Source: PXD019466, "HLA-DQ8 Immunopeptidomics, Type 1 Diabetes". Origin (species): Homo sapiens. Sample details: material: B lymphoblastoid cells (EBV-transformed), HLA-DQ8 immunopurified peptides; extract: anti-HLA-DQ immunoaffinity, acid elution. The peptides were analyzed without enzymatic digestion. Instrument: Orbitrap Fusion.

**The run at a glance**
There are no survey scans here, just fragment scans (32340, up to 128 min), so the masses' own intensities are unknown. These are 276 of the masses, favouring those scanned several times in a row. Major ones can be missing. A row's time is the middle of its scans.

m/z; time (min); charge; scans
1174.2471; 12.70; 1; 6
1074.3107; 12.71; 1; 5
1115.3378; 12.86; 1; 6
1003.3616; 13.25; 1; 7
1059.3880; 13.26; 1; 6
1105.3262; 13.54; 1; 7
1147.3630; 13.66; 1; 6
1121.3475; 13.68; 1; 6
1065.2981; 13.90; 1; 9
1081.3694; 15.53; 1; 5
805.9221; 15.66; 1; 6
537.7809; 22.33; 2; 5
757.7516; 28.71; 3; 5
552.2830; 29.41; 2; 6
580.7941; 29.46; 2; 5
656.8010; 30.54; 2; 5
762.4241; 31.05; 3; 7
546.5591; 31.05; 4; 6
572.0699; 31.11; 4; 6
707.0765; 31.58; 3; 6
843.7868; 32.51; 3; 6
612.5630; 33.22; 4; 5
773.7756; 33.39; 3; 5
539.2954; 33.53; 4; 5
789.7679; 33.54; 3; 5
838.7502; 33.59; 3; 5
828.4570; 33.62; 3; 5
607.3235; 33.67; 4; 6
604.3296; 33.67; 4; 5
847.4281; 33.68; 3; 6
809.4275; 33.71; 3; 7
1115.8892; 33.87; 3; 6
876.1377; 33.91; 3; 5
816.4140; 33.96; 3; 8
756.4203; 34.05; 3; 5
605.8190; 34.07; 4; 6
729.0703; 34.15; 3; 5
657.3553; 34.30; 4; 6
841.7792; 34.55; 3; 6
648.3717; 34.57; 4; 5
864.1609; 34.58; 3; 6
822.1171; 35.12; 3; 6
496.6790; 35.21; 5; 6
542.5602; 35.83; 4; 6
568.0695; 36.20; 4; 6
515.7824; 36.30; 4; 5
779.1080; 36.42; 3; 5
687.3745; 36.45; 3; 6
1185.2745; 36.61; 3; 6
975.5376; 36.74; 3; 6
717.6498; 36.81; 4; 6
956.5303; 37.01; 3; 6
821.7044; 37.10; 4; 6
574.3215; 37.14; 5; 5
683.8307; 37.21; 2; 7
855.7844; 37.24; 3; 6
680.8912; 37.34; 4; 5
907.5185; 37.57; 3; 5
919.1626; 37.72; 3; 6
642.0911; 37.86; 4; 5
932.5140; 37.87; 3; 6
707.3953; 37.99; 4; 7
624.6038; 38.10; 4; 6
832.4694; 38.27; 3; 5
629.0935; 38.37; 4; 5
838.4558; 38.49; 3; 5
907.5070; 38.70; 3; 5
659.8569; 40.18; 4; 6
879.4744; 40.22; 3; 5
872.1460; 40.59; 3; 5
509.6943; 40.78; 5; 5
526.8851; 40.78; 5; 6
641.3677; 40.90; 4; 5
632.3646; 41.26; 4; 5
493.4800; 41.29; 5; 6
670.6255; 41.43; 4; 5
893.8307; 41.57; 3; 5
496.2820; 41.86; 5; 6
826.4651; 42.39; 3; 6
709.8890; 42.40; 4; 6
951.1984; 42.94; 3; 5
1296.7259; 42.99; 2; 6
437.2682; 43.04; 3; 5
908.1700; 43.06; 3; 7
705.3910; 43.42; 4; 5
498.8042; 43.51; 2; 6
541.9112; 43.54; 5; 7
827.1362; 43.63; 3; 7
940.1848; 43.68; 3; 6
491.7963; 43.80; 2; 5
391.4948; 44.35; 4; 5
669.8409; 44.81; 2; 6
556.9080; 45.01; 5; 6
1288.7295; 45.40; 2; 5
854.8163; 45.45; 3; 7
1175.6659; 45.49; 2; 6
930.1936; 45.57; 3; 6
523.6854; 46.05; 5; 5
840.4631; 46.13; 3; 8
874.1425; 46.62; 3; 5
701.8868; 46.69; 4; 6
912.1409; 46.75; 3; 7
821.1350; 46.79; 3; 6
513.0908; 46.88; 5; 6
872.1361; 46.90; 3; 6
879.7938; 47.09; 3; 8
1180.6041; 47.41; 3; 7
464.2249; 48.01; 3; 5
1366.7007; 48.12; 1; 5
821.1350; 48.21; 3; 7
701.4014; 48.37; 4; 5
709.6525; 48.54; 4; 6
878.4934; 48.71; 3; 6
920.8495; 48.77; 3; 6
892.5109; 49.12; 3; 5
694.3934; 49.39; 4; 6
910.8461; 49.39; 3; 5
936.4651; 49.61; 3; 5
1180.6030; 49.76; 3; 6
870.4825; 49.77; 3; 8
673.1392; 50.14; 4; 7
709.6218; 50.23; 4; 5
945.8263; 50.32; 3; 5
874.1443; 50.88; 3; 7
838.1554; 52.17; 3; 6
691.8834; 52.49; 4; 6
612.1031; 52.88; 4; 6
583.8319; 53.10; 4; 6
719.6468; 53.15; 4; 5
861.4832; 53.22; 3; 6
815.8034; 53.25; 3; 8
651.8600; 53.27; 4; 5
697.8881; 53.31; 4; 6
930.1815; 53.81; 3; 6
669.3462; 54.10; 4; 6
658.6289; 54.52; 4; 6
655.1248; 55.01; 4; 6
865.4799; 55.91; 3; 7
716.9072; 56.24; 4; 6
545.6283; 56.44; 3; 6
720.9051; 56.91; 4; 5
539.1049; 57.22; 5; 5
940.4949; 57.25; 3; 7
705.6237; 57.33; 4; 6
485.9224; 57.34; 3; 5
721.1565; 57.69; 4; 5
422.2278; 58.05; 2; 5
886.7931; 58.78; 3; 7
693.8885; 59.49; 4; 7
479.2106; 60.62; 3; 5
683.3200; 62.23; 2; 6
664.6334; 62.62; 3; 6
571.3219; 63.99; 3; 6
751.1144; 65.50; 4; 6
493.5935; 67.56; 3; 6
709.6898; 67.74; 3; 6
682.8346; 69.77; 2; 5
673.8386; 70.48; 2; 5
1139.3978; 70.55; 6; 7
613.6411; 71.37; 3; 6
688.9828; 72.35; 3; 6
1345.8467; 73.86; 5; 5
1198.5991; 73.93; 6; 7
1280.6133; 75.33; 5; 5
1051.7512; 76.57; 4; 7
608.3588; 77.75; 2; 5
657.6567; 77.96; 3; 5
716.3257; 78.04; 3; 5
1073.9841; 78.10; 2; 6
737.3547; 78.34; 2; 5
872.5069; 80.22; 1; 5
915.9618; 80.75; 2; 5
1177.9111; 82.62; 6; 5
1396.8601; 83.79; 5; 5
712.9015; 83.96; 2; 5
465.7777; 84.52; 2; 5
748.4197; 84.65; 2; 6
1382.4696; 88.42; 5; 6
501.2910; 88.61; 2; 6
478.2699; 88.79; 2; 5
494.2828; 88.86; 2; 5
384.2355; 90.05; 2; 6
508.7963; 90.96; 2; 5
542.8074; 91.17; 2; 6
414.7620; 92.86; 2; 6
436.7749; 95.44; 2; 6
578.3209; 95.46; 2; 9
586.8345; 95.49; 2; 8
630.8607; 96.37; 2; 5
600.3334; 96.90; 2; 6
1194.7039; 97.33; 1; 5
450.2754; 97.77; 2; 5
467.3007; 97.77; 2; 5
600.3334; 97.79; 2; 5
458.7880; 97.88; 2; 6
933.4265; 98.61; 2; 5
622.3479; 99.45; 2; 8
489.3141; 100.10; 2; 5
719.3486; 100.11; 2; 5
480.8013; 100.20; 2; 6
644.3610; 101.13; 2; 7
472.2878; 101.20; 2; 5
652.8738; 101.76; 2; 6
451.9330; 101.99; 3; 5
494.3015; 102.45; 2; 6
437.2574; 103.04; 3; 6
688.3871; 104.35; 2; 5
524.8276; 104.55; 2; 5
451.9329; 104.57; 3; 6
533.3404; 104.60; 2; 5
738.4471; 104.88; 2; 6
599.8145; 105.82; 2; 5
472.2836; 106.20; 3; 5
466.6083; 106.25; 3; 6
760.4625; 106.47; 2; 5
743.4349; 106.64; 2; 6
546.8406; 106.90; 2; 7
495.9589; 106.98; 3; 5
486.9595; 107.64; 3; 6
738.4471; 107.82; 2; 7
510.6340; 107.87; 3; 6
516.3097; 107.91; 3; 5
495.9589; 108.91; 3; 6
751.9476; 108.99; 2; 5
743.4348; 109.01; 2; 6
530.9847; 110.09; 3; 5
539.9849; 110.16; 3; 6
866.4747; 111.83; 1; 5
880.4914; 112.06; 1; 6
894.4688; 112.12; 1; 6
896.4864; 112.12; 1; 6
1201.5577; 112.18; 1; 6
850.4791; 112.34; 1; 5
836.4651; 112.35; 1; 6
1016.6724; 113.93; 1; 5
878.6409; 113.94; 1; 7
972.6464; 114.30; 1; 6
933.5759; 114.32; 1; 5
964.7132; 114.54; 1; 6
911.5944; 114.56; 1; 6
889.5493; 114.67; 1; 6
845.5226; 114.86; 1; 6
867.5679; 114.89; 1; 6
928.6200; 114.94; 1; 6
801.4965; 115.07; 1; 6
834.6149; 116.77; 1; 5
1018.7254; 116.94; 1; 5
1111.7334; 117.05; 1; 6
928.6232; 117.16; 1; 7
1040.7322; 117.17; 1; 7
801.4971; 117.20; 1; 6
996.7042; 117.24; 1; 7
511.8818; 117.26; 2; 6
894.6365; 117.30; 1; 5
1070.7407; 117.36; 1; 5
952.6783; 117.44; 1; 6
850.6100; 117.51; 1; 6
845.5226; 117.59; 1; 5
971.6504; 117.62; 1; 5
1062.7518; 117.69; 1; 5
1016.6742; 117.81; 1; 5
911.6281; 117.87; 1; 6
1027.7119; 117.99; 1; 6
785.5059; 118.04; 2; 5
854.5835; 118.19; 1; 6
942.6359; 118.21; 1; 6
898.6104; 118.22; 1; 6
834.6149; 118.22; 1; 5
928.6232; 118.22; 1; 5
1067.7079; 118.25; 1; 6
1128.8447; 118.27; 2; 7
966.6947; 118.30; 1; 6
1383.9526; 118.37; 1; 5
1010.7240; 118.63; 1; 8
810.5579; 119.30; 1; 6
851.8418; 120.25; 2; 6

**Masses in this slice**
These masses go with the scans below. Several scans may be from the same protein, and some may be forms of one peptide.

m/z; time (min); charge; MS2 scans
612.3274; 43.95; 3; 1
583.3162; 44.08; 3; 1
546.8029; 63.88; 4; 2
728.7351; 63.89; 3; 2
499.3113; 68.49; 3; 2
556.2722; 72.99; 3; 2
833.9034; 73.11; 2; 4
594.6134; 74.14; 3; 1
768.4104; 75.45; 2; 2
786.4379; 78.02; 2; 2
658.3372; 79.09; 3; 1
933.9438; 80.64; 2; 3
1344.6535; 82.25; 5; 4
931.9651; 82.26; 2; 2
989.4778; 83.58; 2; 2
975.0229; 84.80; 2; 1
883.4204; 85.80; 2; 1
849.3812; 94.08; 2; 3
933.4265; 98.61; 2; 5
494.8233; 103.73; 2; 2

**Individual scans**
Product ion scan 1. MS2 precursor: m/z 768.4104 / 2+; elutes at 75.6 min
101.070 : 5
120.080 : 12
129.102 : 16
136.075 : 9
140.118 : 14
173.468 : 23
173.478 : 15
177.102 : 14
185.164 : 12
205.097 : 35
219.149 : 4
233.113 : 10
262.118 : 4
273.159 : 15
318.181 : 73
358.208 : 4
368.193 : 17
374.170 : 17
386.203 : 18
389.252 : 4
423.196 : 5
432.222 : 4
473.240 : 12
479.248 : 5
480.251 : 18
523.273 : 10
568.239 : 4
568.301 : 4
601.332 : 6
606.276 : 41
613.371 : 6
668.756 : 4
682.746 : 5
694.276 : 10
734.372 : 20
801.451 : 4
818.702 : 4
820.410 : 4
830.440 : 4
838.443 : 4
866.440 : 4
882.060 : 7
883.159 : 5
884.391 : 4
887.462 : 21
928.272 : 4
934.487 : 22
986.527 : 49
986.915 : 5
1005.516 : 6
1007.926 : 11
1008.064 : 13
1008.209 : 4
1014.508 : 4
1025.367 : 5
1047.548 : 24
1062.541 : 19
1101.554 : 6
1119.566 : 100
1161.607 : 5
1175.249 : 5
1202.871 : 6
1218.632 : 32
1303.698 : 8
Sequences that fit:
  GFLVGGASLKPEFVD | 0.99
Source protein: Triosephosphate isomerase (TPI1, P60174)
Peaks accounted for:
120.080 → Imm-F
177.102 → a2
205.097 → b2
233.113 → y2
318.181 → b3
374.170 → int. PEF
473.240 → int. PEFV
606.276 → y5
734.372 → y6
934.487 → y8
1005.516 → y9
1062.541 → y10
1101.554 → y11-H2O
1119.566 → y11
1218.632 → y12
1303.698 → b13

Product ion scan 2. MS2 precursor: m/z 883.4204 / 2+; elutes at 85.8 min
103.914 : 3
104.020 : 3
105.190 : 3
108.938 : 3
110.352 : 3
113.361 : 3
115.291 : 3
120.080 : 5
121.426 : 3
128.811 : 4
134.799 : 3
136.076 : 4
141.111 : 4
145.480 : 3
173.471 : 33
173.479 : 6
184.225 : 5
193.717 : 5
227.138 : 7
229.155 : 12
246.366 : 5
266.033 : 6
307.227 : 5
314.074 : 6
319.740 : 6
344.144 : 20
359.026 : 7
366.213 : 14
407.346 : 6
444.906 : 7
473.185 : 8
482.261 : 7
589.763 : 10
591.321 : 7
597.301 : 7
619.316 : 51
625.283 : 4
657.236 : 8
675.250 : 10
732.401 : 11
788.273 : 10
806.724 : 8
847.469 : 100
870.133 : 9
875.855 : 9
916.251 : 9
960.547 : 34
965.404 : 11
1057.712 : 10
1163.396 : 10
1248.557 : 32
Sequences that fit:
  DDLEDSMIGPEVVHPL | 0.90
Source protein: Syndecan-4 (SDC4, P31431)
Peaks accounted for:
229.155 → y2
344.144 → b3
366.213 → y3
473.185 → b4
657.236 → b6-H2O
675.250 → b6
788.273 → b7-H2O
847.469 → y8
960.547 → y9

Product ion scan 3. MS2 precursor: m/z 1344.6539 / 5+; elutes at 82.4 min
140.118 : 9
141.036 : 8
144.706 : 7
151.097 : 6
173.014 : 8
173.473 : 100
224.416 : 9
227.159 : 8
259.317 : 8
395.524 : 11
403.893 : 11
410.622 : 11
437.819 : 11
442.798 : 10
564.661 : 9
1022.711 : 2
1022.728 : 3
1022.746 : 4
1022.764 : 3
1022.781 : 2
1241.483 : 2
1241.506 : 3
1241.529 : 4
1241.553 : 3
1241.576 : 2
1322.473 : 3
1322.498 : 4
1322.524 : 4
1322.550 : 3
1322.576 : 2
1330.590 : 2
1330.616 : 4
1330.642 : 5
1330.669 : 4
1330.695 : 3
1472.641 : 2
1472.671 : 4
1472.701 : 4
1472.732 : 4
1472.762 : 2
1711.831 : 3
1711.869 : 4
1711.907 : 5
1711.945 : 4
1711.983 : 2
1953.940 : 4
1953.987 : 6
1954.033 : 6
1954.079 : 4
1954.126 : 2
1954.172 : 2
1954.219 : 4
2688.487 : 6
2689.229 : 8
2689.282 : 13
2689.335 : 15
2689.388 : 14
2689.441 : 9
Sequences that fit: unidentified

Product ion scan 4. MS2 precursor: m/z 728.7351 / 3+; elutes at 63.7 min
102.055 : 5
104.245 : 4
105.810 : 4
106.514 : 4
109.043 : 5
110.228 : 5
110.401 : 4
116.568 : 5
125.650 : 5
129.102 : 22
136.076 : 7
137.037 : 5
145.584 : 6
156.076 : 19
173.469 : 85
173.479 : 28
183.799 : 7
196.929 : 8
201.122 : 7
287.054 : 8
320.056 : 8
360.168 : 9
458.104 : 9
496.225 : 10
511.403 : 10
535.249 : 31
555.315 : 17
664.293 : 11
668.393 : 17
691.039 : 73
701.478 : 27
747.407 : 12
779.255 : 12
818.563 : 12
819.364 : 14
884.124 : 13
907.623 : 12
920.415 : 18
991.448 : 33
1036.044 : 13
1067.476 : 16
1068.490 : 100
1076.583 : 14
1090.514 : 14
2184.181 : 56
Sequences that fit:
  IPTDKLLVITVATKESDGFH | 0.90
Source protein: Procollagen-lysine,2-oxoglutarate 5-dioxygenase 2 (PLOD2, O00469)
Peaks accounted for:
102.055 → Imm-E
156.076 → y1
360.168 → y3
496.225 → y9++
555.315 → b5
668.393 → b6
691.039 → y19+++
819.364 → y7
920.415 → y8
991.448 → y9
1036.044 → y19++
1090.514 → y10
2184.181 → parent

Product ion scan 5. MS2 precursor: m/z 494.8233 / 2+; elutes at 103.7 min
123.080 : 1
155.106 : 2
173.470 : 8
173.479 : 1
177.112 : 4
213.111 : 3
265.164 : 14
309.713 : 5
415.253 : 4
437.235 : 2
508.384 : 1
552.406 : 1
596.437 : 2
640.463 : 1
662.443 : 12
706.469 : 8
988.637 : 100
Sequences that fit: unknown

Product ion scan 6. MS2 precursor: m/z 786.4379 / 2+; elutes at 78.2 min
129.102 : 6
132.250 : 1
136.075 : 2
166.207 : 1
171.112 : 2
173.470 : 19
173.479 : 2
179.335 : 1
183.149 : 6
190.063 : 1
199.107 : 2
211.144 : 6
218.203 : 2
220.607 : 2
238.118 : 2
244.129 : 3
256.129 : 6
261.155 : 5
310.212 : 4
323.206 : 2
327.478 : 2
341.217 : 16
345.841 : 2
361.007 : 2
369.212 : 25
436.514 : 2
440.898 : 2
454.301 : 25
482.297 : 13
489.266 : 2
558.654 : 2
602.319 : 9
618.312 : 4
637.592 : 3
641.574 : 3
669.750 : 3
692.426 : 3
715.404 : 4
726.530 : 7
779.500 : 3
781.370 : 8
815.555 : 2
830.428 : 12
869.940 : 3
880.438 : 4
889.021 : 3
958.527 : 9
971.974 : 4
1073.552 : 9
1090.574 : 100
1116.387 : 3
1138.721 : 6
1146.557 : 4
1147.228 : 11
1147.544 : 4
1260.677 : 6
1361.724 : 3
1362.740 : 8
Sequences that fit:
  LPTGIPIVYELDKN | 0.99
Source protein: Probable phosphoglycerate mutase 4 (PGAM4, Q8N0Y7) (or a close relative)
Peaks accounted for:
136.075 → Imm-Y
171.112 → int. GI
183.149 → a2
199.107 → int. PT
211.144 → b2
238.118 → int. PTG-H2O
244.129 → y2-NH3
256.129 → int. PTG
261.155 → y2
310.212 → int. PIV
341.217 → a4
369.212 → b4
454.301 → a5
482.297 → b5
489.266 → y4
602.319 → int. PIVYE
618.312 → y5
692.426 → b7
715.404 → int. PIVYEL
781.370 → y6
880.438 → y7
1073.552 → y9-NH3
1090.574 → y9
1260.677 → y11
1361.724 → y12

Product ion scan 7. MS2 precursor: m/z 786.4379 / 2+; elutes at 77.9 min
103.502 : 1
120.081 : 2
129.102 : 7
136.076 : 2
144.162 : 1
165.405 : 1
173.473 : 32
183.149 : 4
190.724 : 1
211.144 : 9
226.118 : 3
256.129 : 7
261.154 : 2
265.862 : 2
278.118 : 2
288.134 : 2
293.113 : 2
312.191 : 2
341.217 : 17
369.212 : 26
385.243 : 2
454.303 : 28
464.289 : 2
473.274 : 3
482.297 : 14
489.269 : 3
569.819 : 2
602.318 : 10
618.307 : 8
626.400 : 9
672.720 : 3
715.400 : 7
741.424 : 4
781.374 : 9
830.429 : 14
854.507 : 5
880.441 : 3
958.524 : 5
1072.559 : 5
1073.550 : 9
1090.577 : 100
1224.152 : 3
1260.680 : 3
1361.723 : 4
The same precursor as scan 6 and at about the same time. Shared peaks include scan 6's y2, y4, y5, y6, y7, y9, y11 and y12.
Sequences that fit:
  LPTGIPIVYELDKN | 0.99
Source protein: Probable phosphoglycerate mutase 4 (PGAM4, Q8N0Y7) (or a close relative)
Peaks accounted for:
136.076 → Imm-Y
183.149 → a2
211.144 → b2
256.129 → int. PTG
261.154 → y2
293.113 → int. YE
312.191 → b3
341.217 → a4
369.212 → b4
454.303 → a5
464.289 → b5-H2O
473.274 → int. PIVY
482.297 → b5
489.269 → y4
602.318 → int. PIVYE
618.307 → y5
715.400 → int. PIVYEL
781.374 → y6
880.441 → y7
1072.559 → y9-H2O
1073.550 → y9-NH3
1090.577 → y9
1260.680 → y11
1361.723 → y12

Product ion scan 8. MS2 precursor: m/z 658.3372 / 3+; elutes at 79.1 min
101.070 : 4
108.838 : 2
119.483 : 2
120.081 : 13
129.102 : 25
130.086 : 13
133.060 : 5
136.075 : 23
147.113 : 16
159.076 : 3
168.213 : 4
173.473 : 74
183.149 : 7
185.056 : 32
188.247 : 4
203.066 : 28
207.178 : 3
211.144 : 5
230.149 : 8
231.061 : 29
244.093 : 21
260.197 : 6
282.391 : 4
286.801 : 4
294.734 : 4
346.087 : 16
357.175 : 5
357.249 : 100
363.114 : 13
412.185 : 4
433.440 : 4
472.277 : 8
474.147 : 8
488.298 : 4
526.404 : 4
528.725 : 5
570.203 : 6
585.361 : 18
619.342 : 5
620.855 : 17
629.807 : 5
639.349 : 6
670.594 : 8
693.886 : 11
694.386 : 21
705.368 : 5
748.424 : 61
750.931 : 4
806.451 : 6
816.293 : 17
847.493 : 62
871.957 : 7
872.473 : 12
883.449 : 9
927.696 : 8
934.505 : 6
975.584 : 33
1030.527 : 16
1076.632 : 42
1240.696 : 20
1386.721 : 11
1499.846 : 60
Sequences that fit:
  DDDQLFYTKVYIDPLK | 0.99
Source protein: Procollagen-lysine,2-oxoglutarate 5-dioxygenase 2 (PLOD2, O00469)
Peaks accounted for:
101.070 → Imm-Q
120.081 → Imm-F
129.102 → y1-H2O
130.086 → y1-NH3
136.075 → Imm-Y
147.113 → y1
183.149 → int. PL-CO
203.066 → a2
211.144 → int. PL
230.149 → int. TK
231.061 → b2
244.093 → int. DQ
260.197 → y2
346.087 → b3
357.175 → int. DQL
357.249 → y3
412.185 → int. FYT
472.277 → y4
474.147 → b4
488.298 → y8++
570.203 → b5-NH3
585.361 → y5
693.886 → y11++
748.424 → y6
847.493 → y7
975.584 → y8
1076.632 → y9
1499.846 → y12

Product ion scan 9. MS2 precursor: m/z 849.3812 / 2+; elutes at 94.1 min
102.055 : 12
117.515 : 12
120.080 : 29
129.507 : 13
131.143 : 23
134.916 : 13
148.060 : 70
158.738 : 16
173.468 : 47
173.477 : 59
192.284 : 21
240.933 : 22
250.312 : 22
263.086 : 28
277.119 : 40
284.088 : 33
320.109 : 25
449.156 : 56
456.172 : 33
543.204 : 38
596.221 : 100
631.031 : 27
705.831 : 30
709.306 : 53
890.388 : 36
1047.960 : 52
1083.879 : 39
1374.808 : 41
Sequences that fit:
  FSPDENSLVLFEGDE | 0.99
Source protein: Semaphorin-7A (SEMA7A, O75326)
Peaks accounted for:
102.055 → Imm-E
120.080 → Imm-F
148.060 → y1
263.086 → y2
277.119 → int. FE
320.109 → y3
449.156 → y4
456.172 → int. PDEN
543.204 → int. PDENS
596.221 → y5
709.306 → y6
890.388 → b8

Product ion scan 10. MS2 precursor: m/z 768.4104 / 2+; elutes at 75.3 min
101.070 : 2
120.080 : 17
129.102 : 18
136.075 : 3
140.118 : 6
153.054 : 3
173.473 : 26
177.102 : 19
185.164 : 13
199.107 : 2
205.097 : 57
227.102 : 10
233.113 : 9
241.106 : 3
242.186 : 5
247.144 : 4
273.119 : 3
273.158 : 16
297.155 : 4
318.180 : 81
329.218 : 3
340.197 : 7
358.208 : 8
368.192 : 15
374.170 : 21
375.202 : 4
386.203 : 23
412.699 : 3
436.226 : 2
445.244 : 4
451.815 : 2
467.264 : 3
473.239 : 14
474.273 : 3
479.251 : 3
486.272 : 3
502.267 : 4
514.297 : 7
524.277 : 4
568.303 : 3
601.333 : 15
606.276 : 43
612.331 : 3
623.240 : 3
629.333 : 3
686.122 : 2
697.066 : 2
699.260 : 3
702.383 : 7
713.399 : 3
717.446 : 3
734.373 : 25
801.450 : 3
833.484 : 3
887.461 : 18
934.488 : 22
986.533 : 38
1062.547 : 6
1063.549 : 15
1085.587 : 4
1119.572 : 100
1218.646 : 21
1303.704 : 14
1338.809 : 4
Same precursor as scan 1 and at about the same time. Shared peaks include scan 1's b13, y2, y5, y6, y8, y10, y11 and y12.
Sequences that fit:
  GFLVGGASLKPEFVD | 0.99
Source protein: Triosephosphate isomerase (TPI1, P60174)
Peaks accounted for:
120.080 → Imm-F
177.102 → a2
199.107 → int. PE-CO
205.097 → b2
227.102 → int. PE
233.113 → y2
242.186 → int. LK
247.144 → int. FV
273.119 → int. GGAS
318.180 → b3
329.218 → int. SLK
374.170 → int. PEF
473.239 → int. PEFV
474.273 → b5
502.267 → int. KPEF
514.297 → b11++
606.276 → y5
734.373 → y6
934.488 → y8
1062.547 → y10
1119.572 → y11
1218.646 → y12
1303.704 → b13

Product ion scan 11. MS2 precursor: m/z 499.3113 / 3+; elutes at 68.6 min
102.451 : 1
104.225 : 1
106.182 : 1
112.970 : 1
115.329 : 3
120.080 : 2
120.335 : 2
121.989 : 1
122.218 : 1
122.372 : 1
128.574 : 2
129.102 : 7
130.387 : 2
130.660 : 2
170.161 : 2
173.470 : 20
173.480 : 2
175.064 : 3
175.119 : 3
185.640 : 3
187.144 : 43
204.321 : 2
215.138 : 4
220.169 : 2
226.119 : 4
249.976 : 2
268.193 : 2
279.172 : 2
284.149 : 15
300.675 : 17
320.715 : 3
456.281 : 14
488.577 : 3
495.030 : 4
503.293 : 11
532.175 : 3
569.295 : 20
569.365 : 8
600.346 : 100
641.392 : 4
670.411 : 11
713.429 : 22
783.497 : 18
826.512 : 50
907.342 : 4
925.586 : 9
Sequences that fit:
  TILDKVILPQLSR | 0.99
Source protein: Leukocyte antigen CD37 (CD37, P11049)
Peaks accounted for:
175.119 → y1
187.144 → a2
215.138 → b2
226.119 → int. PQ
300.675 → y5++
456.281 → int. LDKV
503.293 → y4
600.346 → y5
641.392 → y11++
670.411 → b6
713.429 → y6
783.497 → b7
826.512 → y7
925.586 → y8

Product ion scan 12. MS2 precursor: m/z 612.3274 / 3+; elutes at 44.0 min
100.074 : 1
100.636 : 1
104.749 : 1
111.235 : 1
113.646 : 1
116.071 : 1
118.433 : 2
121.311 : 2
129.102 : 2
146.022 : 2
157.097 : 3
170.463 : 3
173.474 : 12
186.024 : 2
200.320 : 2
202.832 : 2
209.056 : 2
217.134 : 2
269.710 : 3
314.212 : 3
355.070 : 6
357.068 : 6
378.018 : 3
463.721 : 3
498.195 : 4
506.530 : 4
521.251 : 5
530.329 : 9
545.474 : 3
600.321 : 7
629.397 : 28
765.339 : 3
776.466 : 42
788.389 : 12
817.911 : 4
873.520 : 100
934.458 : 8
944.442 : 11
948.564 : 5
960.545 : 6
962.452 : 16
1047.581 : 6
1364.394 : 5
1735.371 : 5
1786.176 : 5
Sequences that fit:
  SSRKEAESSPFVERLL | 0.90
Source protein: Endoplasmin (HSP90B1, P14625)
Peaks accounted for:
521.251 → b10-H2O++
530.329 → y4
629.397 → y5
776.466 → y6
788.389 → b7
873.520 → y7
934.458 → a9
944.442 → b9-H2O
960.545 → y8
962.452 → b9
1047.581 → y9

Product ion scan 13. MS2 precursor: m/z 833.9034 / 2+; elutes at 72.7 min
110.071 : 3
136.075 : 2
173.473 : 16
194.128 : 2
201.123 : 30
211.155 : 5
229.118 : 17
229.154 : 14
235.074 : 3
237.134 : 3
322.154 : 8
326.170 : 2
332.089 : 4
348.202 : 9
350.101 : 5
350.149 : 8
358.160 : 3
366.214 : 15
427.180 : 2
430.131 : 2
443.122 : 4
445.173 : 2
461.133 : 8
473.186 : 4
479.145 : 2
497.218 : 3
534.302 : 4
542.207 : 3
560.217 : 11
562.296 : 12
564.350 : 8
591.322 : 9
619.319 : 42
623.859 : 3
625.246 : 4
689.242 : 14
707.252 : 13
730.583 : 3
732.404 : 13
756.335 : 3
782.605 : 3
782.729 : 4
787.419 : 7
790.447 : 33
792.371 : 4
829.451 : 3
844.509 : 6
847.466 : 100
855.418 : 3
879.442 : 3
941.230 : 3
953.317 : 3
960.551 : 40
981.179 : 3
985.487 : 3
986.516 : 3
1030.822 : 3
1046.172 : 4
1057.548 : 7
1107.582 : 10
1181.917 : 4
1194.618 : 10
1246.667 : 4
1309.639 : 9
Against scan 2, the neutral mass is about 99.03 Da lighter. Recurring here: that scan's y2, y3, y8 and y9.
Sequences that fit:
  DLEDSM(+15.99)IGPEVVHPL | 0.99
Source protein: Syndecan-4 (SDC4, P31431)
Peaks accounted for:
110.071 → Imm-H
201.123 → a2
229.118 → b2
229.154 → y2
235.074 → int. SM(+15.99)
237.134 → int. VH
326.170 → int. PEV
332.089 → int. DSM(+15.99)-H2O
348.202 → y3-H2O
350.101 → int. DSM(+15.99)
358.160 → b3
366.214 → y3
473.186 → b4
479.145 → int. EDSM(+15.99)
542.207 → b5-H2O
560.217 → b5
562.296 → int. PEVVH
564.350 → y5
689.242 → b6-H2O
707.252 → b6
756.335 → b7-CH4SO
790.447 → y7
829.451 → y8-H2O
847.466 → y8
960.551 → y9
1107.582 → y10
1194.618 → y11
1309.639 → y12

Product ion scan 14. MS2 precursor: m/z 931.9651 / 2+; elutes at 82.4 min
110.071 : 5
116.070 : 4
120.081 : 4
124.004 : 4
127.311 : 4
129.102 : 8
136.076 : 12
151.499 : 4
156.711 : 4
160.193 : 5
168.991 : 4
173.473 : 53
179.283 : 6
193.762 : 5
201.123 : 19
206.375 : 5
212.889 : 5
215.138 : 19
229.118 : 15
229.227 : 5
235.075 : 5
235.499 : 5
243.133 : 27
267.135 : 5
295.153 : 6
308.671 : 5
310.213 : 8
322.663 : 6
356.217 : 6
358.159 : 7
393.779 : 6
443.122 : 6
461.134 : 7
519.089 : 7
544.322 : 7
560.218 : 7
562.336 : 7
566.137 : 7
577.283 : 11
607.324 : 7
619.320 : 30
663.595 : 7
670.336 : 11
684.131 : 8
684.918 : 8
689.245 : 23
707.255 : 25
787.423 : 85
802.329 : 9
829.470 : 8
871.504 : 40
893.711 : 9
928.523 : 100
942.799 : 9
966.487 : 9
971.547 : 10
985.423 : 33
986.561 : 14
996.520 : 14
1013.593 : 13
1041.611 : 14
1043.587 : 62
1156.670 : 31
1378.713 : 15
Relative to scan 13, this peptide measures about 196.12 Da heavier. Shared peaks include scan 13's b2, b3, b5 and b6. Moved by the same mass: scan 13's y3 to 562.336 (y5 here), y7 to 986.561 (y9 here), y8 to 1043.587 (y10 here), y9 to 1156.670 (y11 here).
Sequences that fit:
  DLEDSM(+15.99)IGPEVVHPLVP | 0.99
Source protein: Syndecan-4 (SDC4, P31431)
Peaks accounted for:
110.071 → Imm-H
116.070 → y1
201.123 → a2
215.138 → y2
229.118 → b2
310.213 → y3-H2O
358.159 → b3
560.218 → b5
562.336 → y5
689.245 → b6-H2O
707.255 → b6
802.329 → b7-H2O
871.504 → y8-H2O
986.561 → y9
1043.587 → y10
1156.670 → y11

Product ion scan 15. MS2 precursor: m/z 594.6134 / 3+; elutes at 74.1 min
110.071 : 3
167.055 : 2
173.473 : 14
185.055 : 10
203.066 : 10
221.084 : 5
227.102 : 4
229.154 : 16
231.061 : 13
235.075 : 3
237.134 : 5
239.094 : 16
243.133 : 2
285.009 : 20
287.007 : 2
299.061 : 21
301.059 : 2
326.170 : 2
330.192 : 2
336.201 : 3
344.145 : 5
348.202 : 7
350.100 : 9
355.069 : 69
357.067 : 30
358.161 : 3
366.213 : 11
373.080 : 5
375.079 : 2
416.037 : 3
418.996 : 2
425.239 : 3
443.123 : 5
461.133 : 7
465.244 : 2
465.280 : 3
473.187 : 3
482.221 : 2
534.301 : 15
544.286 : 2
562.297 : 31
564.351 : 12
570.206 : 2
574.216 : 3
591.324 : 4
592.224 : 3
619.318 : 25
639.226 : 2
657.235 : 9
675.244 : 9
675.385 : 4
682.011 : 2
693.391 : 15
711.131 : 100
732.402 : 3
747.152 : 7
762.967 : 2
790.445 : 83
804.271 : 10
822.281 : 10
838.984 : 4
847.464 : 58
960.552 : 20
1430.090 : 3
Compared with scan 2, the neutral mass is about 15.99 Da heavier. Recurring here: scan 2's b3, b4, b6, y2, y3, y8 and y9.
Sequences that fit:
  DDLEDSM(+15.99)IGPEVVHPL | 0.99
Source protein: Syndecan-4 (SDC4, P31431)
Peaks accounted for:
110.071 → Imm-H
203.066 → a2
229.154 → y2
231.061 → b2
326.170 → int. PEV
336.201 → int. VVH
344.145 → b3
348.202 → y3-H2O
350.100 → int. DSM(+15.99)
358.161 → int. DLE
366.213 → y3
425.239 → int. PEVV
465.244 → int. EVVH
465.280 → y4
473.187 → b4
562.297 → int. PEVVH
564.351 → y5
570.206 → b5-H2O
657.235 → b6-H2O
675.244 → b6
675.385 → y6-H2O
693.391 → y6
790.445 → y7
804.271 → b7-H2O
822.281 → b7
847.464 → y8
960.552 → y9

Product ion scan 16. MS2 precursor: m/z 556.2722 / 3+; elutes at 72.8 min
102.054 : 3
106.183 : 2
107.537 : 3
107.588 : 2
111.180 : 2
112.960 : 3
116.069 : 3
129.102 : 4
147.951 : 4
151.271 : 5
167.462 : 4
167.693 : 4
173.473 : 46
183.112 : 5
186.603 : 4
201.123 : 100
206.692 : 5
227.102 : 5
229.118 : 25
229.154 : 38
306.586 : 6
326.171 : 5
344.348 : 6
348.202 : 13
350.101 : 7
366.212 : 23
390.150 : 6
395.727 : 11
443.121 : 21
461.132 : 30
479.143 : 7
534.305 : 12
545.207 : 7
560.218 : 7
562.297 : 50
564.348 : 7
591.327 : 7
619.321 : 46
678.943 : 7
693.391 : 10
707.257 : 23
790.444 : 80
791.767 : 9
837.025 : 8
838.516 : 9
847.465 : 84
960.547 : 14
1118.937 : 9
Same neutral mass as scan 13, in a different charge state and at about the same time. Shared peaks include scan 13's b5, b6, y2, y3, y5, y7, y8 and y9.
Sequences that fit:
  DLEDSM(+15.99)IGPEVVHPL | 0.99
Source protein: Syndecan-4 (SDC4, P31431)
Peaks accounted for:
102.054 → Imm-E
201.123 → a2
227.102 → int. PE
229.118 → b2
229.154 → y2
326.171 → int. PEV
348.202 → y3-H2O
350.101 → int. DSM(+15.99)
366.212 → y3
395.727 → y7++
479.143 → int. EDSM(+15.99)
560.218 → b5
562.297 → int. PEVVH
564.348 → y5
693.391 → y6
707.257 → b6
790.444 → y7
847.465 → y8
960.547 → y9

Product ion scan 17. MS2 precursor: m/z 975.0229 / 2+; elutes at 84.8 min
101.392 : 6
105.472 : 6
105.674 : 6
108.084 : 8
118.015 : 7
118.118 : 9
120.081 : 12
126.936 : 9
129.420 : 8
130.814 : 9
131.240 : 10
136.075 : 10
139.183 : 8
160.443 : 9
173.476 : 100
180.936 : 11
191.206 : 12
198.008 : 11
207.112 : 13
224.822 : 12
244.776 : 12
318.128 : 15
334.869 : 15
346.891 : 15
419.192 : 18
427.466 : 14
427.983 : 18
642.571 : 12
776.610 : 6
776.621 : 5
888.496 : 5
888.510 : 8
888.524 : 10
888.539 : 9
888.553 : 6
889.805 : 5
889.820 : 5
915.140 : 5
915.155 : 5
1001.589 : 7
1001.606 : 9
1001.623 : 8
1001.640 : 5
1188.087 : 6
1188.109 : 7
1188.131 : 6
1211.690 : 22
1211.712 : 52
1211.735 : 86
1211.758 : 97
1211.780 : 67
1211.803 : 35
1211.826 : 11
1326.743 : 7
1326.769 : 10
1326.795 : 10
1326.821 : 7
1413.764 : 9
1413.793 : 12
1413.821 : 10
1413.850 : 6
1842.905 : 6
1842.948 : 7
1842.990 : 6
Sequences that fit:
  TESFASDPILYRPVAVAL | 0.90
Source protein: Pyruvate kinase PKM (PKM, P14618)
Peaks accounted for:
120.081 → Imm-F
136.075 → Imm-Y
318.128 → b3
888.524 → y8
1001.606 → y9
1211.758 → y11
1326.769 → y12
1413.821 → y13

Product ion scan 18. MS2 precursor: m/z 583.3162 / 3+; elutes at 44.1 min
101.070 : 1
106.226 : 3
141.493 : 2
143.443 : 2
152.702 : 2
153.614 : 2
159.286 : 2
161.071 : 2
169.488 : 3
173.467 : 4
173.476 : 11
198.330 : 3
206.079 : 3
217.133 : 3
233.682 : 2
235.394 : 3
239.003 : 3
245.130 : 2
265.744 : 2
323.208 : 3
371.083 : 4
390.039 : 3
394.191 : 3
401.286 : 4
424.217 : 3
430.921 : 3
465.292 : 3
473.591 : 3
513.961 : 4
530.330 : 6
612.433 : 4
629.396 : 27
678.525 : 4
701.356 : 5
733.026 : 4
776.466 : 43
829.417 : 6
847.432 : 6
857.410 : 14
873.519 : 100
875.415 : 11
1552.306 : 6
Relative to scan 12, this peptide measures about 87.03 Da lighter. Shared peaks include scan 12's y4, y5, y6 and y7. Shifted by that mass: scan 12's b7 to 701.356 (b6 here), b9 to 875.415 (b8 here).
Sequences that fit:
  SRKEAESSPFVERLL | 0.90
Source protein: Endoplasmin (HSP90B1, P14625)
Peaks accounted for:
217.133 → int. PF-CO
245.130 → int. PF
401.286 → y3
530.330 → y4
629.396 → y5
701.356 → b6
776.466 → y6
857.410 → b8-H2O
873.519 → y7
875.415 → b8

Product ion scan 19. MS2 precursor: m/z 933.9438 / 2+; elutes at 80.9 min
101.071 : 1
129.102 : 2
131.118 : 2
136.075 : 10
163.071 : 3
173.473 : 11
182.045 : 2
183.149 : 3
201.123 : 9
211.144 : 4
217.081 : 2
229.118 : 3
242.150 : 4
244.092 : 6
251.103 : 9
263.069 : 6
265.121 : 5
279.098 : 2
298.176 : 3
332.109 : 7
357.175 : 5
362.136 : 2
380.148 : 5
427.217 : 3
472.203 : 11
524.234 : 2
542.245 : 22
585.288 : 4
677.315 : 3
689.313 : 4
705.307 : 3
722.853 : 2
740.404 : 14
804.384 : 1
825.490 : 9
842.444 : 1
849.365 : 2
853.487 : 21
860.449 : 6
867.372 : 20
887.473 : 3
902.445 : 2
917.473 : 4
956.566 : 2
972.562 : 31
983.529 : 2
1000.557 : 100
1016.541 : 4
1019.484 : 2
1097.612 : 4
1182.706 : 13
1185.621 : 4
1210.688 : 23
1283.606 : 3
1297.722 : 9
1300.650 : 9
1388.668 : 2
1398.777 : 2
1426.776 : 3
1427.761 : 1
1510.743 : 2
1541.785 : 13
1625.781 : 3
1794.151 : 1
Sequences that fit:
  DIQDLKFGVEQDVDM(+15.99)V | 0.90
Source protein: Pyruvate kinase PKM (PKM, P14618)
Peaks accounted for:
101.071 → Imm-Q
201.123 → a2
229.118 → b2
265.121 → y2
357.175 → b3
362.136 → y3-H2O
380.148 → y3
472.203 → b4
585.288 → b5
842.444 → b7-H2O
860.449 → b7
917.473 → b8
1016.541 → b9
1388.668 → b12

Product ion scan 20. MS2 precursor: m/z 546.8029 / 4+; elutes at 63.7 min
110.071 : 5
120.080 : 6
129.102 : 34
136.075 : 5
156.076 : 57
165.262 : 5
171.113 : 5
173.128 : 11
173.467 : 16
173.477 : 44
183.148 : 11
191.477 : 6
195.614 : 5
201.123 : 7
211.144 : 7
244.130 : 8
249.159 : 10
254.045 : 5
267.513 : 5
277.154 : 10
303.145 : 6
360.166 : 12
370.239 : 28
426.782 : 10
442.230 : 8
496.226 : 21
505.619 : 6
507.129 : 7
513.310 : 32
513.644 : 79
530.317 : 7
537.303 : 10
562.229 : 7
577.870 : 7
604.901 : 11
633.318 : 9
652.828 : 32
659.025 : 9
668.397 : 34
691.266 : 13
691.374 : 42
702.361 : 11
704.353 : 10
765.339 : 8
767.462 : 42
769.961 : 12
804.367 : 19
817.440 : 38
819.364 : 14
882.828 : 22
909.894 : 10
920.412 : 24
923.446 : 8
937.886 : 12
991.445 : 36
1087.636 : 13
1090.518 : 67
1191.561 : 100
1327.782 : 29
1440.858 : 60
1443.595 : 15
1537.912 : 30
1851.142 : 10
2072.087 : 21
The same neutral mass as scan 4, at another charge and at about the same time. Recurring here: that scan's b6, y1, y3, y7, y8, y9, y9++ and y10.
Sequences that fit:
  IPTDKLLVITVATKESDGFH | 0.99
Source protein: Procollagen-lysine,2-oxoglutarate 5-dioxygenase 2 (PLOD2, O00469)
Peaks accounted for:
110.071 → Imm-H
120.080 → Imm-F
156.076 → y1
183.148 → a2
211.144 → b2
303.145 → y2
360.166 → y3
442.230 → int. PTDK
496.226 → y9++
537.303 → b5-H2O
562.229 → y5
652.828 → y12++
668.397 → b6
691.266 → y6
702.361 → y13++
819.364 → y7
920.412 → y8
991.445 → y9
1090.518 → y10
1191.561 → y11

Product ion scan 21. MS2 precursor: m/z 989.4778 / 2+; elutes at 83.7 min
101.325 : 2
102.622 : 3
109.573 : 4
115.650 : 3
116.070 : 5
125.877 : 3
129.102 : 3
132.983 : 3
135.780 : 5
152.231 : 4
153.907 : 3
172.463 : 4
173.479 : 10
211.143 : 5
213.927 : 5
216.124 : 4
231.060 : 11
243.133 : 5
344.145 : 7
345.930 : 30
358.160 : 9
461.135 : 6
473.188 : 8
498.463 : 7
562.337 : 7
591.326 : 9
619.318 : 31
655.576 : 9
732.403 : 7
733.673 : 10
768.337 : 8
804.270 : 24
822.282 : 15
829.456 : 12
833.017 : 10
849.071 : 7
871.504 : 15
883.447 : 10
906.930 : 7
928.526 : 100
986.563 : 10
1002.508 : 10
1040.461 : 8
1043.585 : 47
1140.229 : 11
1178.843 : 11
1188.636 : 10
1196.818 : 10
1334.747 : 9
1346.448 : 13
Against scan 14, this peptide measures about 115.03 Da heavier. Recurring here: scan 14's y1, y5, y9 and y10. Shifted by that mass: scan 14's b2 to 344.145 (b3 here), b3 to 473.188 (b4 here), b6 to 822.282 (b7 here).
Sequences that fit:
  DDLEDSM(+15.99)IGPEVVHPLVP | 0.90
Source protein: Syndecan-4 (SDC4, P31431)
Peaks accounted for:
116.070 → y1
231.060 → b2
344.145 → b3
358.160 → int. DLE
473.188 → b4
562.337 → y5
768.337 → b14-H2O++
804.270 → b7-H2O
822.282 → b7
871.504 → y8-H2O
986.563 → y9
1043.585 → y10

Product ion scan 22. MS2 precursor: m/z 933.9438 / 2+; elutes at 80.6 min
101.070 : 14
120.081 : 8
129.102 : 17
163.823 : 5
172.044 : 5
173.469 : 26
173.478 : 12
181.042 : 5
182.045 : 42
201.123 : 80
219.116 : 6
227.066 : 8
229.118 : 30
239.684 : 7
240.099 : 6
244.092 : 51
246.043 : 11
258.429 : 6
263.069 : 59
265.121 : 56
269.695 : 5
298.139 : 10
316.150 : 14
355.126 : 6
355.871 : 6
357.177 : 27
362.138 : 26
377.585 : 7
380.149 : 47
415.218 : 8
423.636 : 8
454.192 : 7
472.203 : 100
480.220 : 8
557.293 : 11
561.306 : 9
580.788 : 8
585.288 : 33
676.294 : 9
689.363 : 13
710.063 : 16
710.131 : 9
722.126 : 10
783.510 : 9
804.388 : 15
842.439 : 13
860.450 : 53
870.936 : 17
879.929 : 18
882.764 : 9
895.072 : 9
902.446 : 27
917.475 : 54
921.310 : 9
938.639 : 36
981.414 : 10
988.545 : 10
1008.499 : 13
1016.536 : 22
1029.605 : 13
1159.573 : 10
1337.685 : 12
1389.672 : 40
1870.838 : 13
The same precursor as scan 19 and at about the same time. The peaks in common include scan 19's b3, b4, b5, b7, b8, b9, y2 and y3.
Sequences that fit:
  DIQDLKFGVEQDVDM(+15.99)V | 0.99
Source protein: Pyruvate kinase PKM (PKM, P14618)
Peaks accounted for:
101.070 → Imm-Q
120.081 → Imm-F
201.123 → a2
229.118 → b2
244.092 → int. QD
263.069 → int. DM(+15.99)
265.121 → y2
316.150 → y3-CH4SO
357.177 → b3
362.138 → y3-H2O
380.149 → y3
415.218 → y4-CH4SO
454.192 → b4-H2O
472.203 → b4
557.293 → a5
585.288 → b5
842.439 → b7-H2O
860.450 → b7
917.475 → b8
988.545 → a9
1016.536 → b9

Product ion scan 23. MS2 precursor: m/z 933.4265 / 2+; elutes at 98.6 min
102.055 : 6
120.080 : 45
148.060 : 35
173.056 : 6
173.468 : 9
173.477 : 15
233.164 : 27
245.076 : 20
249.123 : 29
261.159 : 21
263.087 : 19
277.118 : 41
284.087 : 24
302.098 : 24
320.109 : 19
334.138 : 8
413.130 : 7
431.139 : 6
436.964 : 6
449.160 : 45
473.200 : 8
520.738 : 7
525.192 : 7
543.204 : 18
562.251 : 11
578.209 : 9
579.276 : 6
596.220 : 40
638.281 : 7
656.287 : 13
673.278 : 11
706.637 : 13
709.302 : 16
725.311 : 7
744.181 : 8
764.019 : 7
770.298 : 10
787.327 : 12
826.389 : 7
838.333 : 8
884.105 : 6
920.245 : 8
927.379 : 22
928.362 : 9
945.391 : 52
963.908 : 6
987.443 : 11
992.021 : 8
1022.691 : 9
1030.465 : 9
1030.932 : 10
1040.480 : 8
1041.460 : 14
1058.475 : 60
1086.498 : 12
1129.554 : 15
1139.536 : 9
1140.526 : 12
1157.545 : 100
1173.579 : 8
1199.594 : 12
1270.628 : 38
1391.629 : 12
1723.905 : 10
Against scan 9, the neutral mass is about 168.09 Da heavier. Shared peaks include scan 9's y1, y2, y3, y5 and y6. Shifted by that mass: that scan's b8 to 1058.475 (b10 here).
Sequences that fit:
  APFSPDENSLVLFEGDE | 0.99
Source protein: Semaphorin-7A (SEMA7A, O75326)
Peaks accounted for:
102.055 → Imm-E
120.080 → Imm-F
148.060 → y1
173.056 → int. GD
233.164 → int. LF-CO
245.076 → y2-H2O
249.123 → int. FE-CO
261.159 → int. LF
263.087 → y2
277.118 → int. FE
302.098 → y3-H2O
320.109 → y3
334.138 → int. FEG
431.139 → y4-H2O
543.204 → int. PDENS
578.209 → y5-H2O
596.220 → y5
656.287 → int. PDENSL
673.278 → int. PFSPDE
709.302 → y6
927.379 → b9-H2O
928.362 → b9-NH3
945.391 → b9
1041.460 → b10-NH3
1058.475 → b10
1129.554 → a11
1139.536 → b11-H2O
1140.526 → b11-NH3
1157.545 → b11
1270.628 → b12

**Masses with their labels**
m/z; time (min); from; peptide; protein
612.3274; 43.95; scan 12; SSRKEAESSPFVERLL; HSP90B1
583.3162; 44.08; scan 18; SRKEAESSPFVERLL; HSP90B1
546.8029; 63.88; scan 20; IPTDKLLVITVATKESDGFH; PLOD2
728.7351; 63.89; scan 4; IPTDKLLVITVATKESDGFH; PLOD2
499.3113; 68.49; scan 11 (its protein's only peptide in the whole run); TILDKVILPQLSR; CD37 (rests on one peptide)
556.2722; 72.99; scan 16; DLEDSM(+15.99)IGPEVVHPL; SDC4
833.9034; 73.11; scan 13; DLEDSM(+15.99)IGPEVVHPL; SDC4
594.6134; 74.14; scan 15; DDLEDSM(+15.99)IGPEVVHPL; SDC4
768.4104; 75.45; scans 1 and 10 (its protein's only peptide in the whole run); GFLVGGASLKPEFVD; TPI1 (rests on one peptide)
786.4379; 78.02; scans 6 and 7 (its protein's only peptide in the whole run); LPTGIPIVYELDKN; PGAM4 (or a close relative) (rests on one peptide)
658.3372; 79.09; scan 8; DDDQLFYTKVYIDPLK; PLOD2
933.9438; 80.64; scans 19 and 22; DIQDLKFGVEQDVDM(+15.99)V; PKM
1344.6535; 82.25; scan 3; no label; -
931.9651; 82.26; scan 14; DLEDSM(+15.99)IGPEVVHPLVP; SDC4
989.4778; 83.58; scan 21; DDLEDSM(+15.99)IGPEVVHPLVP; SDC4
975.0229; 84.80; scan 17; TESFASDPILYRPVAVAL; PKM
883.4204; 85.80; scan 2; DDLEDSMIGPEVVHPL; SDC4
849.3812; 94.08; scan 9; FSPDENSLVLFEGDE; SEMA7A
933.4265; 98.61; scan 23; APFSPDENSLVLFEGDE; SEMA7A
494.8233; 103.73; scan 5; no label; -

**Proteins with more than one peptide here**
- Scans 2, 13, 14, 15, 16 and 21: 4 peptides of Syndecan-4 (SDC4, P31431). These scans cover residues 67-84 of its 198 residues.
- Scans 4, 8 and 20: 2 peptides of Procollagen-lysine,2-oxoglutarate 5-dioxygenase 2 (PLOD2, O00469). These scans cover residues 34-53 and 189-204 of its 737 residues.
- Scans 9 and 23: 2 peptides of Semaphorin-7A (SEMA7A, O75326). These scans cover residues 170-186 of its 666 residues.
- Scans 12 and 18: 2 peptides of Endoplasmin (HSP90B1, P14625). These scans cover residues 544-559 of its 803 residues.
- Scans 17, 19 and 22: 2 peptides of Pyruvate kinase PKM (PKM, P14618). These scans cover residues 95-112 and 225-240 of its 531 residues.